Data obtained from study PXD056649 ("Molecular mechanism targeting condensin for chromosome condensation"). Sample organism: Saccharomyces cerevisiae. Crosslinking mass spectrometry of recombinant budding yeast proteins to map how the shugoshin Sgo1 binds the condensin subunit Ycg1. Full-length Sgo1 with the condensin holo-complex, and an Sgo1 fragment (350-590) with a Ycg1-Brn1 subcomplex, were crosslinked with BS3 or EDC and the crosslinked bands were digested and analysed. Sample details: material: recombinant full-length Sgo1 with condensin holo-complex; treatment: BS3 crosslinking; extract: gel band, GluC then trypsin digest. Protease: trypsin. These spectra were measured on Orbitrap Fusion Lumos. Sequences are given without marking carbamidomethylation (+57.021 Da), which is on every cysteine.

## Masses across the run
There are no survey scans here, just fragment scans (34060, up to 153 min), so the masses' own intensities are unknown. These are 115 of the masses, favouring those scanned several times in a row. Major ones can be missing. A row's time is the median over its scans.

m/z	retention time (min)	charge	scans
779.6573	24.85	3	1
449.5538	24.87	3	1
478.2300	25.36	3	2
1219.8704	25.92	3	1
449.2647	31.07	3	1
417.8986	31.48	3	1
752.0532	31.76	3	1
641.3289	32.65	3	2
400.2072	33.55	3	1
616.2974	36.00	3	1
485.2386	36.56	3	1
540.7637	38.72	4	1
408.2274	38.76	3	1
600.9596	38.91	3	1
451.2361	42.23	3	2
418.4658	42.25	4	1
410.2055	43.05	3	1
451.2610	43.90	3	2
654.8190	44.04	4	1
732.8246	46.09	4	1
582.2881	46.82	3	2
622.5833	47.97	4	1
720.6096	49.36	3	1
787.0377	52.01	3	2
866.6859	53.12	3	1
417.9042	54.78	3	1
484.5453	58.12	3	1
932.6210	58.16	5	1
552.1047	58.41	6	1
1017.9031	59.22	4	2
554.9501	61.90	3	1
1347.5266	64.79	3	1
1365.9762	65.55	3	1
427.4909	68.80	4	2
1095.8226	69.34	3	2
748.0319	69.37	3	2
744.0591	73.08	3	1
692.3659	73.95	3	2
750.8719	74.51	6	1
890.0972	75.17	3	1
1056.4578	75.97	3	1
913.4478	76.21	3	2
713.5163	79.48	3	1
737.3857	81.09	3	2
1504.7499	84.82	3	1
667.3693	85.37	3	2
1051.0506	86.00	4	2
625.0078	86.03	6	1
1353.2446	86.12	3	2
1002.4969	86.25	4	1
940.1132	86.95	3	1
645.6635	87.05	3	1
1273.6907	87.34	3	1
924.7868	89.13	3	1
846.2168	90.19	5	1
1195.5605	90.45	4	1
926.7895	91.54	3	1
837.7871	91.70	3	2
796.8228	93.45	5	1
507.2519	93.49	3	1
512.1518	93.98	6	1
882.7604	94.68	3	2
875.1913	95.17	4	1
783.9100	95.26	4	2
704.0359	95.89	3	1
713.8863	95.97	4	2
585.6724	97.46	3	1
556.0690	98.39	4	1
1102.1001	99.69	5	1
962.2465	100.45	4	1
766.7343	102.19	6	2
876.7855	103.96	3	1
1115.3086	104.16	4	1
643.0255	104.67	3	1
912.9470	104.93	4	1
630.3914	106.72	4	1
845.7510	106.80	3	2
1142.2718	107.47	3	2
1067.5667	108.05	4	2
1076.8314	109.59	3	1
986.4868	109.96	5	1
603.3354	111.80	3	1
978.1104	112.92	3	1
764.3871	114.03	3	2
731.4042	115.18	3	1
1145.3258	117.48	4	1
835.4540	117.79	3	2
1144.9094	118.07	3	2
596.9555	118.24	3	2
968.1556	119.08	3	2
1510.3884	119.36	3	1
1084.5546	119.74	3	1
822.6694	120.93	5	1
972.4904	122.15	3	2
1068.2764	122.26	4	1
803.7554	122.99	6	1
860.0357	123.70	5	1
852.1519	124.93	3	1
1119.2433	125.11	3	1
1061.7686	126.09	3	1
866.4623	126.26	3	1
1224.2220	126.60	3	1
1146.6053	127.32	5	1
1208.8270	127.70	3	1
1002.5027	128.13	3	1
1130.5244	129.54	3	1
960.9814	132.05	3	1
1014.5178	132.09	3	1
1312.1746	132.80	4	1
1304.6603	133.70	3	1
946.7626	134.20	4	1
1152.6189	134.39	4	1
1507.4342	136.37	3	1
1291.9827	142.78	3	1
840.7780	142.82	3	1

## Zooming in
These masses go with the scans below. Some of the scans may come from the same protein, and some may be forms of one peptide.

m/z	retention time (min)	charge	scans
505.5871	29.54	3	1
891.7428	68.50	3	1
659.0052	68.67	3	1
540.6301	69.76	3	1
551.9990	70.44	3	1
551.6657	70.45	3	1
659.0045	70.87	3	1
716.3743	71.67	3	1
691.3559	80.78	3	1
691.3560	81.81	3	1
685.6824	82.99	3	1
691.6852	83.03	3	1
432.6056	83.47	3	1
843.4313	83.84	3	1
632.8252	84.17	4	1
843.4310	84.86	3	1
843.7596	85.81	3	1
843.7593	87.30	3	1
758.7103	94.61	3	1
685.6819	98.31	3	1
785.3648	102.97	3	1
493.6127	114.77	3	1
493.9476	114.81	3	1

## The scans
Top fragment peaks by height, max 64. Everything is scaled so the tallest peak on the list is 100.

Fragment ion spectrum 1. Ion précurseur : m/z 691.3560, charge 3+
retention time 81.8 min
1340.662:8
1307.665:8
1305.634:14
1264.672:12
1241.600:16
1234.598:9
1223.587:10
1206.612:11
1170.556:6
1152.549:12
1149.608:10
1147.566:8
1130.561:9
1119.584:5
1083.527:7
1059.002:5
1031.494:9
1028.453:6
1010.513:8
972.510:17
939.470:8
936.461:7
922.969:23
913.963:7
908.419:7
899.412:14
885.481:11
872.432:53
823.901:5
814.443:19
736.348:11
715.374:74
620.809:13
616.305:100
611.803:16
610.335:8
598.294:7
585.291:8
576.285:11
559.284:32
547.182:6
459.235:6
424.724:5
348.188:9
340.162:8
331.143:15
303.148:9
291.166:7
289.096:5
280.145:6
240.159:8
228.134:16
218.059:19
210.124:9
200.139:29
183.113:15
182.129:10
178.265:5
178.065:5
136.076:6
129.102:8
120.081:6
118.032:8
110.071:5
Interpretation: QVVGPFHTSFSAVVGPNGSGK [0.99]
Protein: Structural maintenance of chromosomes protein 4 (SMC4, Q12267)
Labelled peaks: 291.166 (y3) | 348.188 (y4) | 559.284 (y6) | 280.145 (y6(2+)) | 616.305 (y7) | 715.374 (y8) | 814.443 (y9) | 885.481 (y10) | 972.510 (y11) | 1119.584 (y12) | 1206.612 (y13) | 1307.665 (y14) | 922.969 (y19(2+)) | 228.134 (b2) | 129.102 (y1-H2O) | 598.294 (y7-H2O) | 913.963 (y19-H2O(2+)) | 210.124 (b2-H2O) | 610.335 (b6-H2O) | 424.724 (b8-H2O(2+)) | 936.461 (b9-NH3) | 1083.527 (b10-NH3) | 1170.556 (b11-NH3) | 585.291 (b11-H2O(2+)) | 1241.600 (b12-NH3) | 620.809 (b12-H2O(2+)) | 1340.662 (b13-NH3) | 200.139 (a2) | 110.071 (immonium H) | 120.081 (immonium F)

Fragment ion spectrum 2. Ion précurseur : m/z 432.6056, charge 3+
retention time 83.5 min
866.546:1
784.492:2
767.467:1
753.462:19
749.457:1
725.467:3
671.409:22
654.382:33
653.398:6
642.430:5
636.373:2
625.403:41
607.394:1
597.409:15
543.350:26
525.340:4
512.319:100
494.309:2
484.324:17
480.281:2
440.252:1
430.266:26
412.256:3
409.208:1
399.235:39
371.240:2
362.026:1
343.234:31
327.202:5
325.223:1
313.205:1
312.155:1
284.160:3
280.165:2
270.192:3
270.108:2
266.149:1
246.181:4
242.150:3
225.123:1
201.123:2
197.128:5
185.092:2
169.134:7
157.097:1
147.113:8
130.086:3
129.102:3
Interpretation: RLELLQLSPVK [0.99]
Protein: Structural maintenance of chromosomes protein 4 (SMC4, Q12267)
Labelled peaks: 147.113 (y1) | 246.181 (y2) | 343.234 (y3) | 430.266 (y4) | 543.350 (y5) | 671.409 (y6) | 784.492 (y7) | 270.192 (b2) | 399.235 (b3) | 512.319 (b4) | 625.403 (b5) | 313.205 (b5(2+)) | 753.462 (b6) | 866.546 (b7) | 129.102 (y1-H2O) | 130.086 (y1-NH3) | 325.223 (y3-H2O) | 412.256 (y4-H2O) | 525.340 (y5-H2O) | 653.398 (y6-H2O) | 654.382 (y6-NH3) | 327.202 (y6-H2O(2+)) | 767.467 (y7-NH3) | 494.309 (b4-H2O) | 607.394 (b5-H2O) | 371.240 (a3) | 484.324 (a4) | 597.409 (a5) | 725.467 (a6) | 157.097 (internal SP-CO) | 169.134 (internal PV-CO) | 185.092 (internal SP) | 197.128 (internal PV) | 201.123 (internal LS) | 242.150 (internal LQ) | 266.149 (internal SPV-H2O) | 284.160 (internal SPV)

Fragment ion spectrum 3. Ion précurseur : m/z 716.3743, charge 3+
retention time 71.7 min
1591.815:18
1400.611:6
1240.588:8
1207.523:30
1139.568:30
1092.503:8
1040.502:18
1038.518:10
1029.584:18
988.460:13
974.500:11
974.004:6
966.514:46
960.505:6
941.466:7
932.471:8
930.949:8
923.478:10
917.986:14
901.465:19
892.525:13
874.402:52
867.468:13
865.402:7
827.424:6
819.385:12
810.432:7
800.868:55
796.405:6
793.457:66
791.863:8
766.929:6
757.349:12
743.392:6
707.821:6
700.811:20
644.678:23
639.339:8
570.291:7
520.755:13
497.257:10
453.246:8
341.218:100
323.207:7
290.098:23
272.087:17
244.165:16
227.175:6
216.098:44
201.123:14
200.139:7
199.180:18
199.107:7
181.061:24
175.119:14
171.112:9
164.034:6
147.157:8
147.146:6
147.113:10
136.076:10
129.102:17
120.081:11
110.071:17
Interpretation: SQPTNSTTTSLHVPNLQPPK [0.99]
Protein: Structural maintenance of chromosomes protein 4 (SMC4, Q12267)
Labelled peaks: 147.113 (y1) | 244.165 (y2) | 341.218 (y3) | 171.112 (y3(2+)) | 793.457 (y7) | 892.525 (y8) | 1029.584 (y9) | 766.929 (y14(2+)) | 867.468 (y16(2+)) | 917.986 (y17(2+)) | 966.514 (y18(2+)) | 644.678 (y18(3+)) | 216.098 (b2) | 129.102 (y1-H2O) | 323.207 (y3-H2O) | 453.246 (internal PNLQ) | 110.071 (immonium H)

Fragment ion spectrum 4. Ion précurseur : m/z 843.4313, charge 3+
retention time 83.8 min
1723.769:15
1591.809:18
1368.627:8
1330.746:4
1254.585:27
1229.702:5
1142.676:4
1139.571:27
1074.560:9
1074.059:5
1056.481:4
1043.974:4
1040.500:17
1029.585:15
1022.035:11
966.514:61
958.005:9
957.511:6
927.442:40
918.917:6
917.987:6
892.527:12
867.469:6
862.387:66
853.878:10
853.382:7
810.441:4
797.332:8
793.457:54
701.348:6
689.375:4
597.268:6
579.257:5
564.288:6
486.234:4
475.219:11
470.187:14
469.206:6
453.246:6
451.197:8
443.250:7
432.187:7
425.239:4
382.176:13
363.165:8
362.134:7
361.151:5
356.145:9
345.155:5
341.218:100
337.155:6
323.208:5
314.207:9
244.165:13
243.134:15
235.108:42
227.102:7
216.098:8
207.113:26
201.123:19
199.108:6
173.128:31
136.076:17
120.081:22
Compared with scan 3, this peptide measures about 381.17 Da heavier. Recurring here: that scan's y2, y3, y7, y8, y9, y16(2+), y17(2+) and y18(2+). Moved by the same mass: scan 3's b2 to 597.268 (b5 here).
Interpretation: YAFSQPTNSTTTSLHVPNLQPPK [0.99]
Protein: Structural maintenance of chromosomes protein 4 (SMC4, Q12267)
Labelled peaks: 244.165 (y2) | 341.218 (y3) | 793.457 (y7) | 892.527 (y8) | 1029.585 (y9) | 1142.676 (y10) | 1229.702 (y11) | 1330.746 (y12) | 810.441 (y15(2+)) | 867.469 (y16(2+)) | 917.987 (y17(2+)) | 966.514 (y18(2+)) | 1074.059 (y20(2+)) | 235.108 (b2) | 382.176 (b3) | 469.206 (b4) | 597.268 (b5) | 323.208 (y3-H2O) | 957.511 (y18-H2O(2+)) | 958.005 (y18-NH3(2+)) | 1022.035 (y19-NH3(2+)) | 451.197 (b4-H2O) | 579.257 (b5-H2O) | 207.113 (a2) | 173.128 (internal SL-CO) | 199.108 (internal PT) | 201.123 (internal SL) | 216.098 (internal SQ) | 345.155 (internal FSQ-H2O) | 363.165 (internal FSQ) | 453.246 (internal PNLQ) | 120.081 (immonium F) | 136.076 (immonium Y) | 1074.560 (y20(2+) 13C)

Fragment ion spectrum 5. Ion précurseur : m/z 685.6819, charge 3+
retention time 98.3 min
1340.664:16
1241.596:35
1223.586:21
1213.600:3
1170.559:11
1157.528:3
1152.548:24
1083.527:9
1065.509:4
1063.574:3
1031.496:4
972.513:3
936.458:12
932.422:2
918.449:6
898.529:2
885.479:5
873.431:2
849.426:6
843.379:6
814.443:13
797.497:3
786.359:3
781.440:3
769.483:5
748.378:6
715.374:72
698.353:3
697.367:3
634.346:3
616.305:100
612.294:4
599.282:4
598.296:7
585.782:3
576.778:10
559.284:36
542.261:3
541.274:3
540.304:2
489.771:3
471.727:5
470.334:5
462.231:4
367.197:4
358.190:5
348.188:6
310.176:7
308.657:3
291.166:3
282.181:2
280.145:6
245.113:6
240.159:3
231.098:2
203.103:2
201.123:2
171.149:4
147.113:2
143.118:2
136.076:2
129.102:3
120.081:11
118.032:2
Against scan 1, this peptide measures about 17.02 Da lighter. Shared peaks include scan 1's y4, y6, y6(2+), y7, y8, y9, y10 and y11.
Interpretation: (pyro)-QVVGPFHTSFSAVVGPNGSGK [0.99]
Protein: Structural maintenance of chromosomes protein 4 (SMC4, Q12267)
Labelled peaks: 147.113 (y1) | 291.166 (y3) | 348.188 (y4) | 462.231 (y5) | 559.284 (y6) | 280.145 (y6(2+)) | 616.305 (y7) | 308.657 (y7(2+)) | 715.374 (y8) | 358.190 (y8(2+)) | 814.443 (y9) | 885.479 (y10) | 972.513 (y11) | 873.431 (y18(2+)) | 310.176 (b3) | 367.197 (b4) | 748.378 (b7) | 849.426 (b8) | 936.458 (b9) | 1083.527 (b10) | 1170.559 (b11) | 585.782 (b11(2+)) | 1241.596 (b12) | 1340.664 (b13) | 129.102 (y1-H2O) | 541.274 (y6-H2O) | 598.296 (y7-H2O) | 599.282 (y7-NH3) | 697.367 (y8-H2O) | 698.353 (y8-NH3) | 918.449 (b9-H2O) | 1065.509 (b10-H2O) | 1152.548 (b11-H2O) | 576.778 (b11-H2O(2+)) | 1223.586 (b12-H2O) | 612.294 (b12-H2O(2+)) | 282.181 (a3) | 1213.600 (a12) | 120.081 (immonium F)

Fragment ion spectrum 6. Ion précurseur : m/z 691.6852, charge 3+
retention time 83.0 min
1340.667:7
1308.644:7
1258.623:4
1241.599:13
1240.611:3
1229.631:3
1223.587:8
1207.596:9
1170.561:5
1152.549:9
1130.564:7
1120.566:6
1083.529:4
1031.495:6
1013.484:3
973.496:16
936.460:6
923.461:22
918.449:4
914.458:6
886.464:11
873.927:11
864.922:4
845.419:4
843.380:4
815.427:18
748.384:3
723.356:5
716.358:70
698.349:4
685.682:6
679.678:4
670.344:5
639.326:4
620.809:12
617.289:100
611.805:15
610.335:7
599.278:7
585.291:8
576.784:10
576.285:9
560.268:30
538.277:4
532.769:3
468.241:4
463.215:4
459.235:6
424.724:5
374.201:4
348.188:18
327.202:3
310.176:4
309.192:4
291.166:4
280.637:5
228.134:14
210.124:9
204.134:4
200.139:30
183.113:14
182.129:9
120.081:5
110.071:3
Against scan 1, the neutral mass is about 0.99 Da heavier. Recurring here: that scan's b2, y3 and y4. Moved by the same mass, divided by the ion's charge: scan 1's y6 to 560.268, y6(2+) to 280.637, y7 to 617.289, y8 to 716.358, y9 to 815.427.
Interpretation: QVVGPFHTSFSAVVGPN(deam)GSGK [0.99]
Protein: Structural maintenance of chromosomes protein 4 (SMC4, Q12267)
Labelled peaks: 204.134 (y2) | 291.166 (y3) | 348.188 (y4) | 463.215 (y5) | 560.268 (y6) | 280.637 (y6(2+)) | 617.289 (y7) | 716.358 (y8) | 815.427 (y9) | 886.464 (y10) | 973.496 (y11) | 1120.566 (y12) | 1207.596 (y13) | 1308.644 (y14) | 723.356 (y15(2+)) | 845.419 (y17(2+)) | 873.927 (y18(2+)) | 923.461 (y19(2+)) | 228.134 (b2) | 327.202 (b3) | 1258.623 (b12) | 599.278 (y7-H2O) | 698.349 (y8-H2O) | 864.922 (y18-H2O(2+)) | 914.458 (y19-H2O(2+)) | 210.124 (b2-H2O) | 309.192 (b3-H2O) | 310.176 (b3-NH3) | 610.335 (b6-H2O) | 748.384 (b7-NH3) | 374.201 (b7-H2O(2+)) | 424.724 (b8-H2O(2+)) | 936.460 (b9-NH3) | 468.241 (b9-H2O(2+)) | 1083.529 (b10-NH3) | 1170.561 (b11-NH3) | 585.291 (b11-H2O(2+)) | 1240.611 (b12-H2O) | 1241.599 (b12-NH3) | 620.809 (b12-H2O(2+)) | 1340.667 (b13-NH3) | 670.344 (b13-H2O(2+)) | 200.139 (a2) | 685.682 (prec-H2O(3+)) | 110.071 (immonium H) | 120.081 (immonium F)

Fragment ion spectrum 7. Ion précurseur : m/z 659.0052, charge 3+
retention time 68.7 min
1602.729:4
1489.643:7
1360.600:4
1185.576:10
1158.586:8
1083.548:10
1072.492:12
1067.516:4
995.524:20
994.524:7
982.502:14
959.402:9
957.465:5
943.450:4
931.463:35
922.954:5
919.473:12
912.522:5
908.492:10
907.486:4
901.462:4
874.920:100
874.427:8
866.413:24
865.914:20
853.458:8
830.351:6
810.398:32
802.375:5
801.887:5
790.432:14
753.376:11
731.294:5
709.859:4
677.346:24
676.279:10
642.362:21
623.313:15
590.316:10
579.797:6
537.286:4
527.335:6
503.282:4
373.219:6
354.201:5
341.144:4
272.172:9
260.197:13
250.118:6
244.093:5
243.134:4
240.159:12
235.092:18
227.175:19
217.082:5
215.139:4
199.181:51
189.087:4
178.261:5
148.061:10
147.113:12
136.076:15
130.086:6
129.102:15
Interpretation: LLQ(deam)NSERDVELSSNELK [0.95]
Protein: a variant or close relative of Structural maintenance of chromosomes protein 4 (SMC4, Q12267)
Labelled peaks: 147.113 (y1) | 260.197 (y2) | 503.282 (y4) | 590.316 (y5) | 677.346 (y6) | 790.432 (y7) | 919.473 (y8) | 709.859 (y12(2+)) | 753.376 (y13(2+)) | 810.398 (y14(2+)) | 874.920 (y15(2+)) | 931.463 (y16(2+)) | 227.175 (b2) | 957.465 (b8) | 1185.576 (b10) | 129.102 (y1-H2O) | 130.086 (y1-NH3) | 901.462 (y8-H2O) | 801.887 (y14-NH3(2+)) | 865.914 (y15-H2O(2+)) | 866.413 (y15-NH3(2+)) | 922.954 (y16-NH3(2+)) | 199.181 (a2) | 189.087 (internal SE-CO) | 215.139 (internal LQ(deam)-CO) | 217.082 (internal SE) | 243.134 (internal LQ(deam)) | 244.093 (internal Q(deam)N)

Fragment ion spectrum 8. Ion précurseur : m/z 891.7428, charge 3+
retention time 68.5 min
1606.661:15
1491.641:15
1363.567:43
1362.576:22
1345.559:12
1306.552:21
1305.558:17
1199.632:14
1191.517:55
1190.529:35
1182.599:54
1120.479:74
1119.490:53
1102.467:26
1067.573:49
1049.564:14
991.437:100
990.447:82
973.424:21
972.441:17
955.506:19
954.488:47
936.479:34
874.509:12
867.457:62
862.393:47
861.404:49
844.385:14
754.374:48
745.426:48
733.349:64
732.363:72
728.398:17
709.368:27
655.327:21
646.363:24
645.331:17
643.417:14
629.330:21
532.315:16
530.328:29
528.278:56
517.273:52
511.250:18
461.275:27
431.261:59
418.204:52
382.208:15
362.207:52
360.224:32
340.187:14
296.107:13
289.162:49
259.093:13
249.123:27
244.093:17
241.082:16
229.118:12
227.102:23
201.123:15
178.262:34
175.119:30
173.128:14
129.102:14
Interpretation: KAAQEPELSLDQ(deam)GDAEEESQVENR [0.85]; alternatively KAAQEPELSLDQGDAEEESQVENR isolated at M+1 [0.05]
Protein: a variant or close relative of Structural maintenance of chromosomes protein 4 (SMC4, Q12267)
Labelled peaks for the leading candidate: 175.119 (y1) | 289.162 (y2) | 418.204 (y3) | 517.273 (y4) | 645.331 (y5) | 732.363 (y6) | 861.404 (y7) | 990.447 (y8) | 1119.490 (y9) | 1190.529 (y10) | 1305.558 (y11) | 1362.576 (y12) | 528.278 (b5) | 754.374 (b7) | 867.457 (b8) | 954.488 (b9) | 1067.573 (b10) | 1182.599 (b11) | 844.385 (y7-NH3) | 972.441 (y8-H2O) | 973.424 (y8-NH3) | 1102.467 (y9-NH3) | 1345.559 (y12-NH3) | 382.208 (b4-NH3) | 511.250 (b5-NH3) | 936.479 (b9-H2O) | 1049.564 (b10-H2O) | 733.349 (b14-H2O(2+)) | 173.128 (internal LS-CO) | 201.123 (internal LS) | 227.102 (internal EP) | 229.118 (internal LD) | 241.082 (internal EE-H2O) | 244.093 (internal EN) | 259.093 (internal EE) | 340.187 (internal PEL) | 655.327 (internal PELSLD) | 1306.552 (y11 13C)

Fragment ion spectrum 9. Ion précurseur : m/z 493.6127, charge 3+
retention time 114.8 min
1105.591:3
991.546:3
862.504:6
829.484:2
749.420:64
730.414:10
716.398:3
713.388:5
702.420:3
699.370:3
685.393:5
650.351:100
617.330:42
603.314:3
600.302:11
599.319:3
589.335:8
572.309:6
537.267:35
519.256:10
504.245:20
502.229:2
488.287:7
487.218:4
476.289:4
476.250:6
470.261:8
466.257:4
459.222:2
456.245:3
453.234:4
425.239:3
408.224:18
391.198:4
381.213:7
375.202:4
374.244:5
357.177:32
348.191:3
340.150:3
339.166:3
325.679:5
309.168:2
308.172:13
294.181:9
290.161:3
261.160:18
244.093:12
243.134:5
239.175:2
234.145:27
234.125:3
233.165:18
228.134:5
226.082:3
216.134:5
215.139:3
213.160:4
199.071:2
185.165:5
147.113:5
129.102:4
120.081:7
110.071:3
Interpretation: LFINELVLENFK [0.99]
Protein: Structural maintenance of chromosomes protein 4 (SMC4, Q12267)
Labelled peaks: 147.113 (y1) | 294.181 (y2) | 408.224 (y3) | 537.267 (y4) | 650.351 (y5) | 325.679 (y5(2+)) | 749.420 (y6) | 862.504 (y7) | 991.546 (y8) | 1105.591 (y9) | 261.160 (b2) | 374.244 (b3) | 488.287 (b4) | 617.330 (b5) | 730.414 (b6) | 829.484 (b7) | 129.102 (y1-H2O) | 391.198 (y3-NH3) | 519.256 (y4-H2O) | 599.319 (b5-H2O) | 600.302 (b5-NH3) | 713.388 (b6-NH3) | 233.165 (a2) | 589.335 (a5) | 702.420 (a6) | 185.165 (internal LV-CO) | 213.160 (internal LV) | 215.139 (internal EL-CO) | 226.082 (internal NE-H2O) | 228.134 (internal IN) | 243.134 (internal EL) | 244.093 (internal NE) | 339.166 (internal INE-H2O) | 357.177 (internal INE) | 375.202 (internal FIN) | 456.245 (internal NELV) | 470.261 (internal INEL) | 504.245 (internal FINE) | 120.081 (immonium F)

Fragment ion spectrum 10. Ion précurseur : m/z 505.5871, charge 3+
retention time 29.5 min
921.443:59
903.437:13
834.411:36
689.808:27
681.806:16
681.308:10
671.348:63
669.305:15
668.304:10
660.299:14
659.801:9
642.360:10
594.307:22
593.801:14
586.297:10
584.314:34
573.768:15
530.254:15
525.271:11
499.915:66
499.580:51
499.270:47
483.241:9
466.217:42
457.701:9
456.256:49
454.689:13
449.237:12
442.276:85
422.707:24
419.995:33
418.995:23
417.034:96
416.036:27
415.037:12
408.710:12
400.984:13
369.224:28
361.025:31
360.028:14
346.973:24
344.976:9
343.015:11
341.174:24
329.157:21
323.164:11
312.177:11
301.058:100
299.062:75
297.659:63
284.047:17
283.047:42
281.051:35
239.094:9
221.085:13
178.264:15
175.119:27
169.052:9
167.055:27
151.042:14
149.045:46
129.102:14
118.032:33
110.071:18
Interpretation: GRDHKSYSQSPPR [0.99]
Protein: Structural maintenance of chromosomes protein 4 (SMC4, Q12267)
Labelled peaks: 175.119 (y1) | 369.224 (y3) | 456.256 (y4) | 584.314 (y5) | 671.348 (y6) | 834.411 (y7) | 921.443 (y8) | 525.271 (y9(2+)) | 593.801 (y10(2+)) | 329.157 (b3) | 466.217 (b4) | 594.307 (b5) | 297.659 (b5(2+)) | 341.174 (b6(2+)) | 422.707 (b7(2+)) | 530.254 (b9(2+)) | 573.768 (b10(2+)) | 903.437 (y8-H2O) | 499.580 (prec-H2O(3+)) | 499.915 (prec-NH3(3+)) | 110.071 (immonium H)

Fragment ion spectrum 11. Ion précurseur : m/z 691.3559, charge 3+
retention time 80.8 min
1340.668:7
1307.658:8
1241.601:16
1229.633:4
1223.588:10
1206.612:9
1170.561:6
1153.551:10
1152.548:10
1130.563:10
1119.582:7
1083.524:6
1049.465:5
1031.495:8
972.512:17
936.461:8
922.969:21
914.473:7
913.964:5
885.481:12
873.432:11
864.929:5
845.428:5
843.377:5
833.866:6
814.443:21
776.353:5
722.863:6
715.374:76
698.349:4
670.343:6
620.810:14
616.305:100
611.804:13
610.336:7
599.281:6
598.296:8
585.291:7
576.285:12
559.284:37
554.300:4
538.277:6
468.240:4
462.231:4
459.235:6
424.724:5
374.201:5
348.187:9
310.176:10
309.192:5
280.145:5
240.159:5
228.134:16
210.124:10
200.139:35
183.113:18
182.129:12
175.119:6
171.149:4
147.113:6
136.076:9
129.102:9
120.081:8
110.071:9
The same precursor as scan 1. Recurring here: scan 1's y8, y9, y10, y11, y12, y13, y14 and y19(2+).
Interpretation: QVVGPFHTSFSAVVGPNGSGK [0.99]
Protein: Structural maintenance of chromosomes protein 4 (SMC4, Q12267)
Labelled peaks: 147.113 (y1) | 348.187 (y4) | 462.231 (y5) | 559.284 (y6) | 280.145 (y6(2+)) | 616.305 (y7) | 715.374 (y8) | 814.443 (y9) | 885.481 (y10) | 972.512 (y11) | 1119.582 (y12) | 1206.612 (y13) | 1307.658 (y14) | 722.863 (y15(2+)) | 873.432 (y18(2+)) | 922.969 (y19(2+)) | 228.134 (b2) | 129.102 (y1-H2O) | 598.296 (y7-H2O) | 599.281 (y7-NH3) | 698.349 (y8-NH3) | 864.929 (y18-NH3(2+)) | 913.964 (y19-H2O(2+)) | 210.124 (b2-H2O) | 309.192 (b3-H2O) | 310.176 (b3-NH3) | 610.336 (b6-H2O) | 374.201 (b7-H2O(2+)) | 424.724 (b8-H2O(2+)) | 936.461 (b9-NH3) | 468.240 (b9-H2O(2+)) | 1083.524 (b10-NH3) | 1170.561 (b11-NH3) | 585.291 (b11-H2O(2+)) | 1241.601 (b12-NH3) | 620.810 (b12-H2O(2+)) | 1340.668 (b13-NH3) | 670.343 (b13-H2O(2+)) | 200.139 (a2) | 110.071 (immonium H) | 120.081 (immonium F) | 914.473 (y19-H2O(2+) 13C)

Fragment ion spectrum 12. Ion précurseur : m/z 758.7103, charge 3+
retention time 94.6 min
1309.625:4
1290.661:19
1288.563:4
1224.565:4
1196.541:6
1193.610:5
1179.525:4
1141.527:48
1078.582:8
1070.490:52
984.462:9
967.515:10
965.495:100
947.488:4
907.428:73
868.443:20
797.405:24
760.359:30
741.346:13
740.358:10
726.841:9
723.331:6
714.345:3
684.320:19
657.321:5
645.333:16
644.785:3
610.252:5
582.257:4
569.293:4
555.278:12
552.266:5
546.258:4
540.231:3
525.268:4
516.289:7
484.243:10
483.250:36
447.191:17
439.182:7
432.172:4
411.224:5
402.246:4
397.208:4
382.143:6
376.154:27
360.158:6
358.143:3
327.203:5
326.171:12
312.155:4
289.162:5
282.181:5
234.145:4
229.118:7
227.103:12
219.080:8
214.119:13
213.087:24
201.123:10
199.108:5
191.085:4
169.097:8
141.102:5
Interpretation: VNLSENTPEPDLPALEASYSK [0.99]
Protein: Structural maintenance of chromosomes protein 4 (SMC4, Q12267)
Labelled peaks: 234.145 (y2) | 397.208 (y3) | 199.108 (y3(2+)) | 484.243 (y4) | 555.278 (y5) | 684.320 (y6) | 797.405 (y7) | 868.443 (y8) | 965.495 (y9) | 483.250 (y9(2+)) | 1078.582 (y10) | 1193.610 (y11) | 1290.661 (y12) | 214.119 (b2) | 327.203 (b3) | 657.321 (b6) | 984.462 (b9) | 1196.541 (b11) | 1309.625 (b12) | 947.488 (y9-H2O) | 525.268 (b5-H2O) | 740.358 (b7-H2O) | 741.346 (b7-NH3) | 1179.525 (b11-NH3) | 141.102 (internal PA-CO) | 169.097 (internal PA) | 201.123 (internal LS) | 213.087 (internal PD) | 227.103 (internal PE) | 229.118 (internal DL) | 282.181 (internal LPA) | 326.171 (internal PDL) | 411.224 (internal PALE) | 432.172 (internal SENT) | 439.182 (internal PEPD) | 552.266 (internal PEPDL) | 569.293 (internal PALEAS)

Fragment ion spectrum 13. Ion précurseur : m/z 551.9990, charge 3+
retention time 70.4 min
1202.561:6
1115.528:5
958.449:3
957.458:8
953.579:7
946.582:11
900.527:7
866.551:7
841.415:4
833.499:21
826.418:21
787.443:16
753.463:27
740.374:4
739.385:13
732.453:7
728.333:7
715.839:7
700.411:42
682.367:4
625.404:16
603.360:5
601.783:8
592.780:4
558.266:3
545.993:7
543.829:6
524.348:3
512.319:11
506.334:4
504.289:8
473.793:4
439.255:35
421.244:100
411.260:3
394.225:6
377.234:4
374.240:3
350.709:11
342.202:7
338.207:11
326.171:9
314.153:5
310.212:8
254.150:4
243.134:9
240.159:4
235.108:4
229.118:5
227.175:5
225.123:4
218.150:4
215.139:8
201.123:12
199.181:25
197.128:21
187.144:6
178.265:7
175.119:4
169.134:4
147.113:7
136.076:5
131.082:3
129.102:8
Interpretation: RLELLQLSPVKNSR isolated at M+1 [0.99]
Protein: Structural maintenance of chromosomes protein 4 (SMC4, Q12267)
Labelled peaks: 175.119 (y1) | 504.289 (y4) | 603.360 (y5) | 700.411 (y6) | 350.709 (y6(2+)) | 787.443 (y7) | 394.225 (y7(2+)) | 900.527 (y8) | 512.319 (b4) | 625.404 (b5) | 753.463 (b6) | 377.234 (b6(2+)) | 866.551 (b7) | 953.579 (b8) | 545.993 (prec-NH3(3+))

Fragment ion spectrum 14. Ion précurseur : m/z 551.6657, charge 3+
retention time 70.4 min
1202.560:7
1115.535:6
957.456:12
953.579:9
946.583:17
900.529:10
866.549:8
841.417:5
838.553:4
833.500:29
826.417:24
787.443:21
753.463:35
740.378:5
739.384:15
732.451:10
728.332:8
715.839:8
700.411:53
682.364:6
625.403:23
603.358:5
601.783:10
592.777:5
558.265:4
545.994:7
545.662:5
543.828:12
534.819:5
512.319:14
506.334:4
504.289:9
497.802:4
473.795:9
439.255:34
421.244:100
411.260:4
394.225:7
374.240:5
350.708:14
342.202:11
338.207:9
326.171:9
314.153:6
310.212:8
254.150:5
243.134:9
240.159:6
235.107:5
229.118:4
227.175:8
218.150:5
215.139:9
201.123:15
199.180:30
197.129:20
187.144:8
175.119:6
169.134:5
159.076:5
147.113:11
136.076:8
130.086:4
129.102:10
Against scan 2, this peptide measures about 357.18 Da heavier. Shared peaks include that scan's b4, b5, b6 and b7. Moved by the same mass: that scan's y1 to 504.289 (y4 here), y2 to 603.358 (y5 here), y3 to 700.411 (y6 here), y4 to 787.443 (y7 here), y5 to 900.529 (y8 here).
Interpretation: RLELLQLSPVKNSR [0.99]
Protein: Structural maintenance of chromosomes protein 4 (SMC4, Q12267)
Labelled peaks: 175.119 (y1) | 504.289 (y4) | 603.358 (y5) | 700.411 (y6) | 350.708 (y6(2+)) | 787.443 (y7) | 394.225 (y7(2+)) | 900.529 (y8) | 512.319 (b4) | 625.403 (b5) | 753.463 (b6) | 866.549 (b7) | 953.579 (b8) | 838.553 (a7) | 545.662 (prec-H2O(3+)) | 545.994 (prec-NH3(3+))

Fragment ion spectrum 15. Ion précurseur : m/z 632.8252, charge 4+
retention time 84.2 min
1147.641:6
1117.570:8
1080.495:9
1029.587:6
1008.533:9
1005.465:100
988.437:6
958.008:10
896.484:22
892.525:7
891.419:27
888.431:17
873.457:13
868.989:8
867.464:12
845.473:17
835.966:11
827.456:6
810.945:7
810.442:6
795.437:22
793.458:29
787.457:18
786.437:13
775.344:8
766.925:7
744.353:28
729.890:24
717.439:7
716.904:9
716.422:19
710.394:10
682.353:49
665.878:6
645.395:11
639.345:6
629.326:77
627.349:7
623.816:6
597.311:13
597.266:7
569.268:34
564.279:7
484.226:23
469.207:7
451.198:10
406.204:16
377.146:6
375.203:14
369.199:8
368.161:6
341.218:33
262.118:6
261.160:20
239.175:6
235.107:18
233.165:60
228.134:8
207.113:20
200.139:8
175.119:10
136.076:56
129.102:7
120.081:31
The same neutral mass as scan 4, at another charge and at about the same time. The peaks in common include scan 4's b4, b5, y3, y7, y8, y9, y15(2+) and y16(2+).
Interpretation: YAFSQPTNSTTTSLHVPNLQPPK [0.99]
Protein: Structural maintenance of chromosomes protein 4 (SMC4, Q12267)
Labelled peaks: 341.218 (y3) | 793.458 (y7) | 892.525 (y8) | 1029.587 (y9) | 665.878 (y12(2+)) | 766.925 (y14(2+)) | 810.442 (y15(2+)) | 867.464 (y16(2+)) | 235.107 (b2) | 469.207 (b4) | 597.266 (b5) | 129.102 (y1-H2O) | 958.008 (y18-NH3(2+)) | 451.198 (b4-H2O) | 207.113 (a2) | 569.268 (a5) | 120.081 (immonium F) | 136.076 (immonium Y) | 810.945 (y15(2+) 13C)

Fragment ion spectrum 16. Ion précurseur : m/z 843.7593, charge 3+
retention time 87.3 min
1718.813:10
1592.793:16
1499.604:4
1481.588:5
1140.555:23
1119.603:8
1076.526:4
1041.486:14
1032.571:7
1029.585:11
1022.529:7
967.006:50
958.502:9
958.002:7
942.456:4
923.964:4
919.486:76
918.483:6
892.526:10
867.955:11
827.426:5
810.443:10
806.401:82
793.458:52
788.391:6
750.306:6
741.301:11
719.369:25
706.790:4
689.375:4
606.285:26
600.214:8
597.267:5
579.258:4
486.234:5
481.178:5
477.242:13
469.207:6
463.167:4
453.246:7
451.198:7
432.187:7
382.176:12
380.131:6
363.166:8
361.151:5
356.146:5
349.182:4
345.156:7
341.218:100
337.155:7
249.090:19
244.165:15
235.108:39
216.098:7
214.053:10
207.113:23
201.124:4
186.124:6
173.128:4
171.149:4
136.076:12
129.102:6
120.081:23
Compared with scan 4, the neutral mass is about 0.98 Da heavier. Shared peaks include scan 4's b4, b5, y2, y3, y7, y8, y9 and y15(2+). Moved by the same mass, divided by the ion's charge: that scan's y16(2+) to 867.955, y17(2+) to 918.483, y18(2+) to 967.006.
Interpretation: YAFSQPTN(deam)STTTSLHVPNLQPPK [0.98]
Protein: Structural maintenance of chromosomes protein 4 (SMC4, Q12267)
Labelled peaks: 244.165 (y2) | 341.218 (y3) | 793.458 (y7) | 892.526 (y8) | 1029.585 (y9) | 810.443 (y15(2+)) | 867.955 (y16(2+)) | 918.483 (y17(2+)) | 967.006 (y18(2+)) | 235.108 (b2) | 382.176 (b3) | 469.207 (b4) | 597.267 (b5) | 129.102 (y1-H2O) | 958.002 (y18-H2O(2+)) | 1022.529 (y19-NH3(2+)) | 451.198 (b4-H2O) | 579.258 (b5-H2O) | 1718.813 (b16-H2O) | 207.113 (a2) | 173.128 (internal SL-CO) | 201.124 (internal SL) | 216.098 (internal SQ) | 345.156 (internal FSQ-H2O) | 363.166 (internal FSQ) | 453.246 (internal PNLQ) | 120.081 (immonium F) | 136.076 (immonium Y) | 958.502 (y18-H2O(2+) 13C)

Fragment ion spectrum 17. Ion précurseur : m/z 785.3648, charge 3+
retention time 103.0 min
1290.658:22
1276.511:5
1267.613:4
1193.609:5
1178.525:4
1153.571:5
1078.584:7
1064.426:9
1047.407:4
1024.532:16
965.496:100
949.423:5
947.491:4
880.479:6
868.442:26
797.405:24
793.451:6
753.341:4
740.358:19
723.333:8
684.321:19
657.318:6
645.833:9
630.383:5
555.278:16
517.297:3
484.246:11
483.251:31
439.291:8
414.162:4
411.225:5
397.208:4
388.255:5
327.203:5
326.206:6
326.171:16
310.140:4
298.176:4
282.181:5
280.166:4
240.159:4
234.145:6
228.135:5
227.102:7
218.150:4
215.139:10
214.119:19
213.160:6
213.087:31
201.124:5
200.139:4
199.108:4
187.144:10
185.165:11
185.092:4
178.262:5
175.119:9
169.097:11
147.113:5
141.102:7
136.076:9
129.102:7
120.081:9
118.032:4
Against scan 12, this peptide measures about 79.96 Da heavier. The peaks in common include that scan's y6, y7, y8, y9, y9(2+), y10, y11 and y12. Moved by the same mass: that scan's b9 to 1064.426, b11 to 1276.511.
Interpretation: VNLSENT(ph)PEPDLPALEASYSK [0.95]
Protein: Structural maintenance of chromosomes protein 4 (SMC4, Q12267)
Labelled peaks: 147.113 (y1) | 234.145 (y2) | 397.208 (y3) | 199.108 (y3(2+)) | 484.246 (y4) | 555.278 (y5) | 684.321 (y6) | 797.405 (y7) | 868.442 (y8) | 965.496 (y9) | 483.251 (y9(2+)) | 1078.584 (y10) | 1193.609 (y11) | 1290.658 (y12) | 645.833 (y12(2+)) | 214.119 (b2) | 327.203 (b3) | 657.318 (b6) | 1064.426 (b9) | 1276.511 (b11) | 129.102 (y1-H2O) | 947.491 (y9-H2O) | 740.358 (b7-H3PO4) | 1047.407 (b9-NH3) | 1178.525 (b11-H3PO4) | 141.102 (internal PA-CO) | 169.097 (internal PA) | 185.092 (internal PD-CO) | 200.139 (internal NL-CO) | 201.124 (internal LS) | 213.087 (internal PD) | 227.102 (internal PE) | 228.135 (internal NL) | 282.181 (internal LPA) | 326.171 (internal PDL) | 411.225 (internal PALE) | 136.076 (immonium Y)

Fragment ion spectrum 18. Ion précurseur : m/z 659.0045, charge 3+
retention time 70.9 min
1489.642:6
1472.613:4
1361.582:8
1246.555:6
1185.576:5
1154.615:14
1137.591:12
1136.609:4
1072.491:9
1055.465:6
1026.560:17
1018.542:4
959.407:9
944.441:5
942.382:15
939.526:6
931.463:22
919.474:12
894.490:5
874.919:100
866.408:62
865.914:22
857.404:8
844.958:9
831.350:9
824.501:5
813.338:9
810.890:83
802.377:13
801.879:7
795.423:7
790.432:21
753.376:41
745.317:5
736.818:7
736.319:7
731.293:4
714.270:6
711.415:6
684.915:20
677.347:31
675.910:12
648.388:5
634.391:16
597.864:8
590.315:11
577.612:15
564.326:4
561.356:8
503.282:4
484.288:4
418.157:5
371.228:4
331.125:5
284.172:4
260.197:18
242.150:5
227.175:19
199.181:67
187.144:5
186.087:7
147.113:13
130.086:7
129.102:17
The same precursor as scan 7, but 2 min later. A modification may sit on another residue here, which would move the fragments between the two sites. Shared peaks include that scan's y4, y5, y6, y7, y8, y13(2+), y15(2+) and y16(2+).
Interpretation: LLQN(deam)SERDVELSSNELK [0.98]
Protein: a variant or close relative of Structural maintenance of chromosomes protein 4 (SMC4, Q12267)
Labelled peaks: 147.113 (y1) | 260.197 (y2) | 503.282 (y4) | 590.315 (y5) | 677.347 (y6) | 790.432 (y7) | 919.474 (y8) | 1018.542 (y9) | 753.376 (y13(2+)) | 810.890 (y14(2+)) | 874.919 (y15(2+)) | 931.463 (y16(2+)) | 227.175 (b2) | 1185.576 (b10) | 129.102 (y1-H2O) | 130.086 (y1-NH3) | 371.228 (y3-H2O) | 801.879 (y14-H2O(2+)) | 802.377 (y14-NH3(2+)) | 865.914 (y15-H2O(2+)) | 866.408 (y15-NH3(2+)) | 199.181 (a2) | 242.150 (internal LQ) | 331.125 (internal QN(deam)S) | 418.157 (internal SSNE)

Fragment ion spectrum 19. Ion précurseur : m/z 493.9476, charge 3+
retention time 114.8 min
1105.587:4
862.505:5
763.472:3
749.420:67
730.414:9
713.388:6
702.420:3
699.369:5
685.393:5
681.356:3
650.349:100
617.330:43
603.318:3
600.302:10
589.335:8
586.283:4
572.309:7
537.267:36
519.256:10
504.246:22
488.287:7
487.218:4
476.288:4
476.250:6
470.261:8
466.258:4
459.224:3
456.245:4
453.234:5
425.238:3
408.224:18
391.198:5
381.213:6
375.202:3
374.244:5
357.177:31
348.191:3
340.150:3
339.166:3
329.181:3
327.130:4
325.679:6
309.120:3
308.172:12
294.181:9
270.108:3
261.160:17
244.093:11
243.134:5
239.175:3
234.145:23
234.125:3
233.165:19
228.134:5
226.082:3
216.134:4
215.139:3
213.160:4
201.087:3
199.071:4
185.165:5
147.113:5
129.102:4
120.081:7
Interpretation: LFINELVLENFK isolated at M+1 [0.99]
Protein: Structural maintenance of chromosomes protein 4 (SMC4, Q12267)
Labelled peaks: 147.113 (y1) | 294.181 (y2) | 408.224 (y3) | 537.267 (y4) | 650.349 (y5) | 325.679 (y5(2+)) | 749.420 (y6) | 862.505 (y7) | 1105.587 (y9) | 261.160 (b2) | 374.244 (b3) | 488.287 (b4) | 617.330 (b5) | 730.414 (b6) | 129.102 (y1-H2O) | 391.198 (y3-NH3) | 519.256 (y4-H2O) | 600.302 (b5-NH3) | 713.388 (b6-NH3) | 233.165 (a2) | 589.335 (a5) | 702.420 (a6) | 185.165 (internal LV-CO) | 213.160 (internal LV) | 215.139 (internal EL-CO) | 226.082 (internal NE-H2O) | 228.134 (internal IN) | 243.134 (internal EL) | 244.093 (internal NE) | 339.166 (internal INE-H2O) | 357.177 (internal INE) | 375.202 (internal FIN) | 456.245 (internal NELV) | 470.261 (internal INEL) | 504.246 (internal FINE) | 120.081 (immonium F)

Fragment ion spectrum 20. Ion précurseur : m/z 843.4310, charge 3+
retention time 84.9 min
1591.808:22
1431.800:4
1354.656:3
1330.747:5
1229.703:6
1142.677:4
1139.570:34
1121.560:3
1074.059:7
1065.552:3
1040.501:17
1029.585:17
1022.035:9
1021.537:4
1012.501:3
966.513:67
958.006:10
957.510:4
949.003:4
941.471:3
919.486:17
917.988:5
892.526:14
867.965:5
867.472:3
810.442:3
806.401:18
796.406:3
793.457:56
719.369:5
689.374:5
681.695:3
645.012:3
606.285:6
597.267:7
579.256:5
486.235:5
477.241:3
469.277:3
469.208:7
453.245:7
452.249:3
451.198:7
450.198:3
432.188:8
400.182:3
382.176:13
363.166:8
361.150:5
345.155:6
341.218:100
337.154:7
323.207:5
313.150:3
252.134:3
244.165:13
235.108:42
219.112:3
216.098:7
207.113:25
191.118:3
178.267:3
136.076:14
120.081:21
Same neutral mass as scan 15, in a different charge state. Recurring here: that scan's b4, b5, y3, y7, y8, y9, y15(2+) and y16(2+).
Interpretation: YAFSQPTNSTTTSLHVPNLQPPK [0.99]
Protein: Structural maintenance of chromosomes protein 4 (SMC4, Q12267)
Labelled peaks: 244.165 (y2) | 341.218 (y3) | 469.277 (y4) | 793.457 (y7) | 892.526 (y8) | 1029.585 (y9) | 1142.677 (y10) | 1229.703 (y11) | 1330.747 (y12) | 1431.800 (y13) | 810.442 (y15(2+)) | 867.472 (y16(2+)) | 917.988 (y17(2+)) | 966.513 (y18(2+)) | 1074.059 (y20(2+)) | 235.108 (b2) | 382.176 (b3) | 469.208 (b4) | 597.267 (b5) | 323.207 (y3-H2O) | 452.249 (y4-NH3) | 957.510 (y18-H2O(2+)) | 958.006 (y18-NH3(2+)) | 1021.537 (y19-H2O(2+)) | 1022.035 (y19-NH3(2+)) | 1065.552 (y20-NH3(2+)) | 451.198 (b4-H2O) | 579.256 (b5-H2O) | 207.113 (a2) | 191.118 (internal AF-CO) | 216.098 (internal SQ) | 219.112 (internal AF) | 313.150 (internal SQP) | 345.155 (internal FSQ-H2O) | 363.166 (internal FSQ) | 400.182 (internal PTNS) | 453.245 (internal PNLQ) | 120.081 (immonium F) | 136.076 (immonium Y)
Looks chimeric with: TMM(ox)TFGKPEEEDSILSLEQSSR, 3+, precursor 844.39. Ions: 477.241 (y4) | 606.285 (y5) | 719.369 (y6) | 806.401 (y7) | 919.486 (y8)

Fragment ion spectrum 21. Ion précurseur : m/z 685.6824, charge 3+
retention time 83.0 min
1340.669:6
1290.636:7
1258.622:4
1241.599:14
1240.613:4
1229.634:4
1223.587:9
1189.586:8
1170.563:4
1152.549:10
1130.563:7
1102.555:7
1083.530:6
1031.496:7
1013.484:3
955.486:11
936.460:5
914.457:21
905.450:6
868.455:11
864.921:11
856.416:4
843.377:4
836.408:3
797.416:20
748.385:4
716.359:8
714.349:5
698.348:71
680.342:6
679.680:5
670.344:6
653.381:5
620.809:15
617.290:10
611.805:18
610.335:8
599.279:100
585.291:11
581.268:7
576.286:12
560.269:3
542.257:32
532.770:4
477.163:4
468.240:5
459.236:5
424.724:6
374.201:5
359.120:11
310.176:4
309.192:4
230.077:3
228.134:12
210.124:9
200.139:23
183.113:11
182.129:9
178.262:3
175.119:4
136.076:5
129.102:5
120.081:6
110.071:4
Same precursor as scan 5, but 15 min earlier. Recurring here: that scan's b3, b7, b9, b10, b11, b12 and b13.
Interpretation: (pyro)-QVVGPFHTSFSAVVGPNGSGK [0.90]
Protein: Structural maintenance of chromosomes protein 4 (SMC4, Q12267)
Labelled peaks: 310.176 (b3) | 748.385 (b7) | 936.460 (b9) | 1083.530 (b10) | 1170.563 (b11) | 1241.599 (b12) | 1340.669 (b13) | 797.416 (b16(2+)) | 129.102 (y1-H2O) | 599.279 (y7-NH3) | 698.348 (y8-NH3) | 868.455 (y10-NH3) | 955.486 (y11-NH3) | 1102.555 (y12-NH3) | 1189.586 (y13-NH3) | 1290.636 (y14-NH3) | 714.349 (y15-NH3(2+)) | 836.408 (y17-NH3(2+)) | 864.921 (y18-NH3(2+)) | 914.457 (y19-NH3(2+)) | 1152.549 (b11-H2O) | 1223.587 (b12-H2O) | 183.113 (a2) | 679.680 (prec-H2O(3+)) | 110.071 (immonium H) | 120.081 (immonium F)

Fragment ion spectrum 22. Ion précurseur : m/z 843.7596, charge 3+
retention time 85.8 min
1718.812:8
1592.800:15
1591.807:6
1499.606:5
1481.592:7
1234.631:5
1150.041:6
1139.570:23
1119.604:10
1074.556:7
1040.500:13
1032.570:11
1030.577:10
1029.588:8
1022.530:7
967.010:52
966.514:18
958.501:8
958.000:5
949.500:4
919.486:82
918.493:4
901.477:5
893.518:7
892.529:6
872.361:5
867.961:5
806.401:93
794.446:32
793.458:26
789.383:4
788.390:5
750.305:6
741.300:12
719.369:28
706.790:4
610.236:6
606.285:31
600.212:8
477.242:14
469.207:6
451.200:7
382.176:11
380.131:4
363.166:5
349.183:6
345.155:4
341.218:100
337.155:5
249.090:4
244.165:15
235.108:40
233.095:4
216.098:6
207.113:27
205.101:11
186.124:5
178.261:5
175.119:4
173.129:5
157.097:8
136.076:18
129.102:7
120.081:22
Interpretation: YAFSQPTN(deam)STTTSLHVPNLQPPK [0.40]; alternatively YAFSQPTNSTTTSLHVPN(deam)LQPPK [0.30]; alternatively YAFSQPTNSTTTSLHVPNLQ(deam)PPK [0.15]
Protein: Structural maintenance of chromosomes protein 4 (SMC4, Q12267)
Labelled peaks for the leading candidate: 244.165 (y2) | 341.218 (y3) | 793.458 (y7) | 892.529 (y8) | 1029.588 (y9) | 867.961 (y16(2+)) | 918.493 (y17(2+)) | 967.010 (y18(2+)) | 1074.556 (y20(2+)) | 235.108 (b2) | 382.176 (b3) | 469.207 (b4) | 129.102 (y1-H2O) | 958.000 (y18-H2O(2+)) | 958.501 (y18-NH3(2+)) | 1022.530 (y19-NH3(2+)) | 1139.570 (y21-NH3(2+)) | 451.200 (b4-H2O) | 1718.812 (b16-H2O) | 207.113 (a2) | 216.098 (internal SQ) | 345.155 (internal FSQ-H2O) | 363.166 (internal FSQ) | 120.081 (immonium F) | 136.076 (immonium Y)

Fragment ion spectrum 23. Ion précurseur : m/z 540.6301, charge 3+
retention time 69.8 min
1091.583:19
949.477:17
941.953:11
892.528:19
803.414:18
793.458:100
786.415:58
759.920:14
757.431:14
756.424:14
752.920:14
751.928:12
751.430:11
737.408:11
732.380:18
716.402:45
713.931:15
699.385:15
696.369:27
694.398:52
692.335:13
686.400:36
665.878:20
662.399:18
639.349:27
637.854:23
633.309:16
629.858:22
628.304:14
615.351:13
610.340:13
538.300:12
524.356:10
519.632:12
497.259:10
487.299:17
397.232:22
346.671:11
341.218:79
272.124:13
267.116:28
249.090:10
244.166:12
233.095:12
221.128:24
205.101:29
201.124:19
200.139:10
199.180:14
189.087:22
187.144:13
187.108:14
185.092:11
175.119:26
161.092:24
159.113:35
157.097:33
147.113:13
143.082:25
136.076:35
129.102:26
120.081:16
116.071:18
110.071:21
Compared with scan 3, the neutral mass is about 527.23 Da lighter. The peaks in common include that scan's y1, y2, y3, y7 and y8.
Interpretation: STTTSLHVPNLQPPK [0.99]
Protein: Structural maintenance of chromosomes protein 4 (SMC4, Q12267)
Labelled peaks: 147.113 (y1) | 244.166 (y2) | 341.218 (y3) | 793.458 (y7) | 397.232 (y7(2+)) | 892.528 (y8) | 615.351 (y11(2+)) | 665.878 (y12(2+)) | 716.402 (y13(2+)) | 189.087 (b2) | 129.102 (y1-H2O) | 272.124 (b3-H2O) | 161.092 (a2) | 110.071 (immonium H)

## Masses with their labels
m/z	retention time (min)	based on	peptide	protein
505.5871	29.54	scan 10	GRDHKSYSQSPPR	SMC4
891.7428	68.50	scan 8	KAAQEPELSLDQ(deam)GDAEEESQVENR	a variant or close relative of SMC4
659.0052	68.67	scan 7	LLQ(deam)NSERDVELSSNELK	a variant or close relative of SMC4
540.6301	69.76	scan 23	STTTSLHVPNLQPPK	SMC4
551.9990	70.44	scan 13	RLELLQLSPVKNSR isolated at M+1	SMC4
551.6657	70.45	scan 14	RLELLQLSPVKNSR	SMC4
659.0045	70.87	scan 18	LLQN(deam)SERDVELSSNELK	a variant or close relative of SMC4
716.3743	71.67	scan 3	SQPTNSTTTSLHVPNLQPPK	SMC4
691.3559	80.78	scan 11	QVVGPFHTSFSAVVGPNGSGK	SMC4
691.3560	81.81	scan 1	QVVGPFHTSFSAVVGPNGSGK	SMC4
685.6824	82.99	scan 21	(pyro)-QVVGPFHTSFSAVVGPNGSGK	SMC4
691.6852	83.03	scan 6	QVVGPFHTSFSAVVGPN(deam)GSGK	SMC4
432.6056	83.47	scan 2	RLELLQLSPVK	SMC4
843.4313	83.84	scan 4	YAFSQPTNSTTTSLHVPNLQPPK	SMC4
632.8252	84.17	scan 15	YAFSQPTNSTTTSLHVPNLQPPK	SMC4
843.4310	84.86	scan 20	YAFSQPTNSTTTSLHVPNLQPPK	SMC4
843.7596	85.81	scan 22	YAFSQPTN(deam)STTTSLHVPNLQPPK (site uncertain)	SMC4
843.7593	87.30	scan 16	YAFSQPTN(deam)STTTSLHVPNLQPPK	SMC4
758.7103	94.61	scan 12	VNLSENTPEPDLPALEASYSK	SMC4
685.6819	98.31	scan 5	(pyro)-QVVGPFHTSFSAVVGPNGSGK	SMC4
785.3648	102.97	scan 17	VNLSENT(ph)PEPDLPALEASYSK	SMC4
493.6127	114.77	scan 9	LFINELVLENFK	SMC4
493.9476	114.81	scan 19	LFINELVLENFK isolated at M+1	SMC4

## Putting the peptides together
- Scans 1, 2, 3, 4, 5, 6, 7, 8, 9, 10, 11, 12, 13, 14, 15, 16, 17, 18, 19, 20, 21, 22 and 23: 11 peptides of Structural maintenance of chromosomes protein 4 (SMC4, Q12267) or of its close relatives.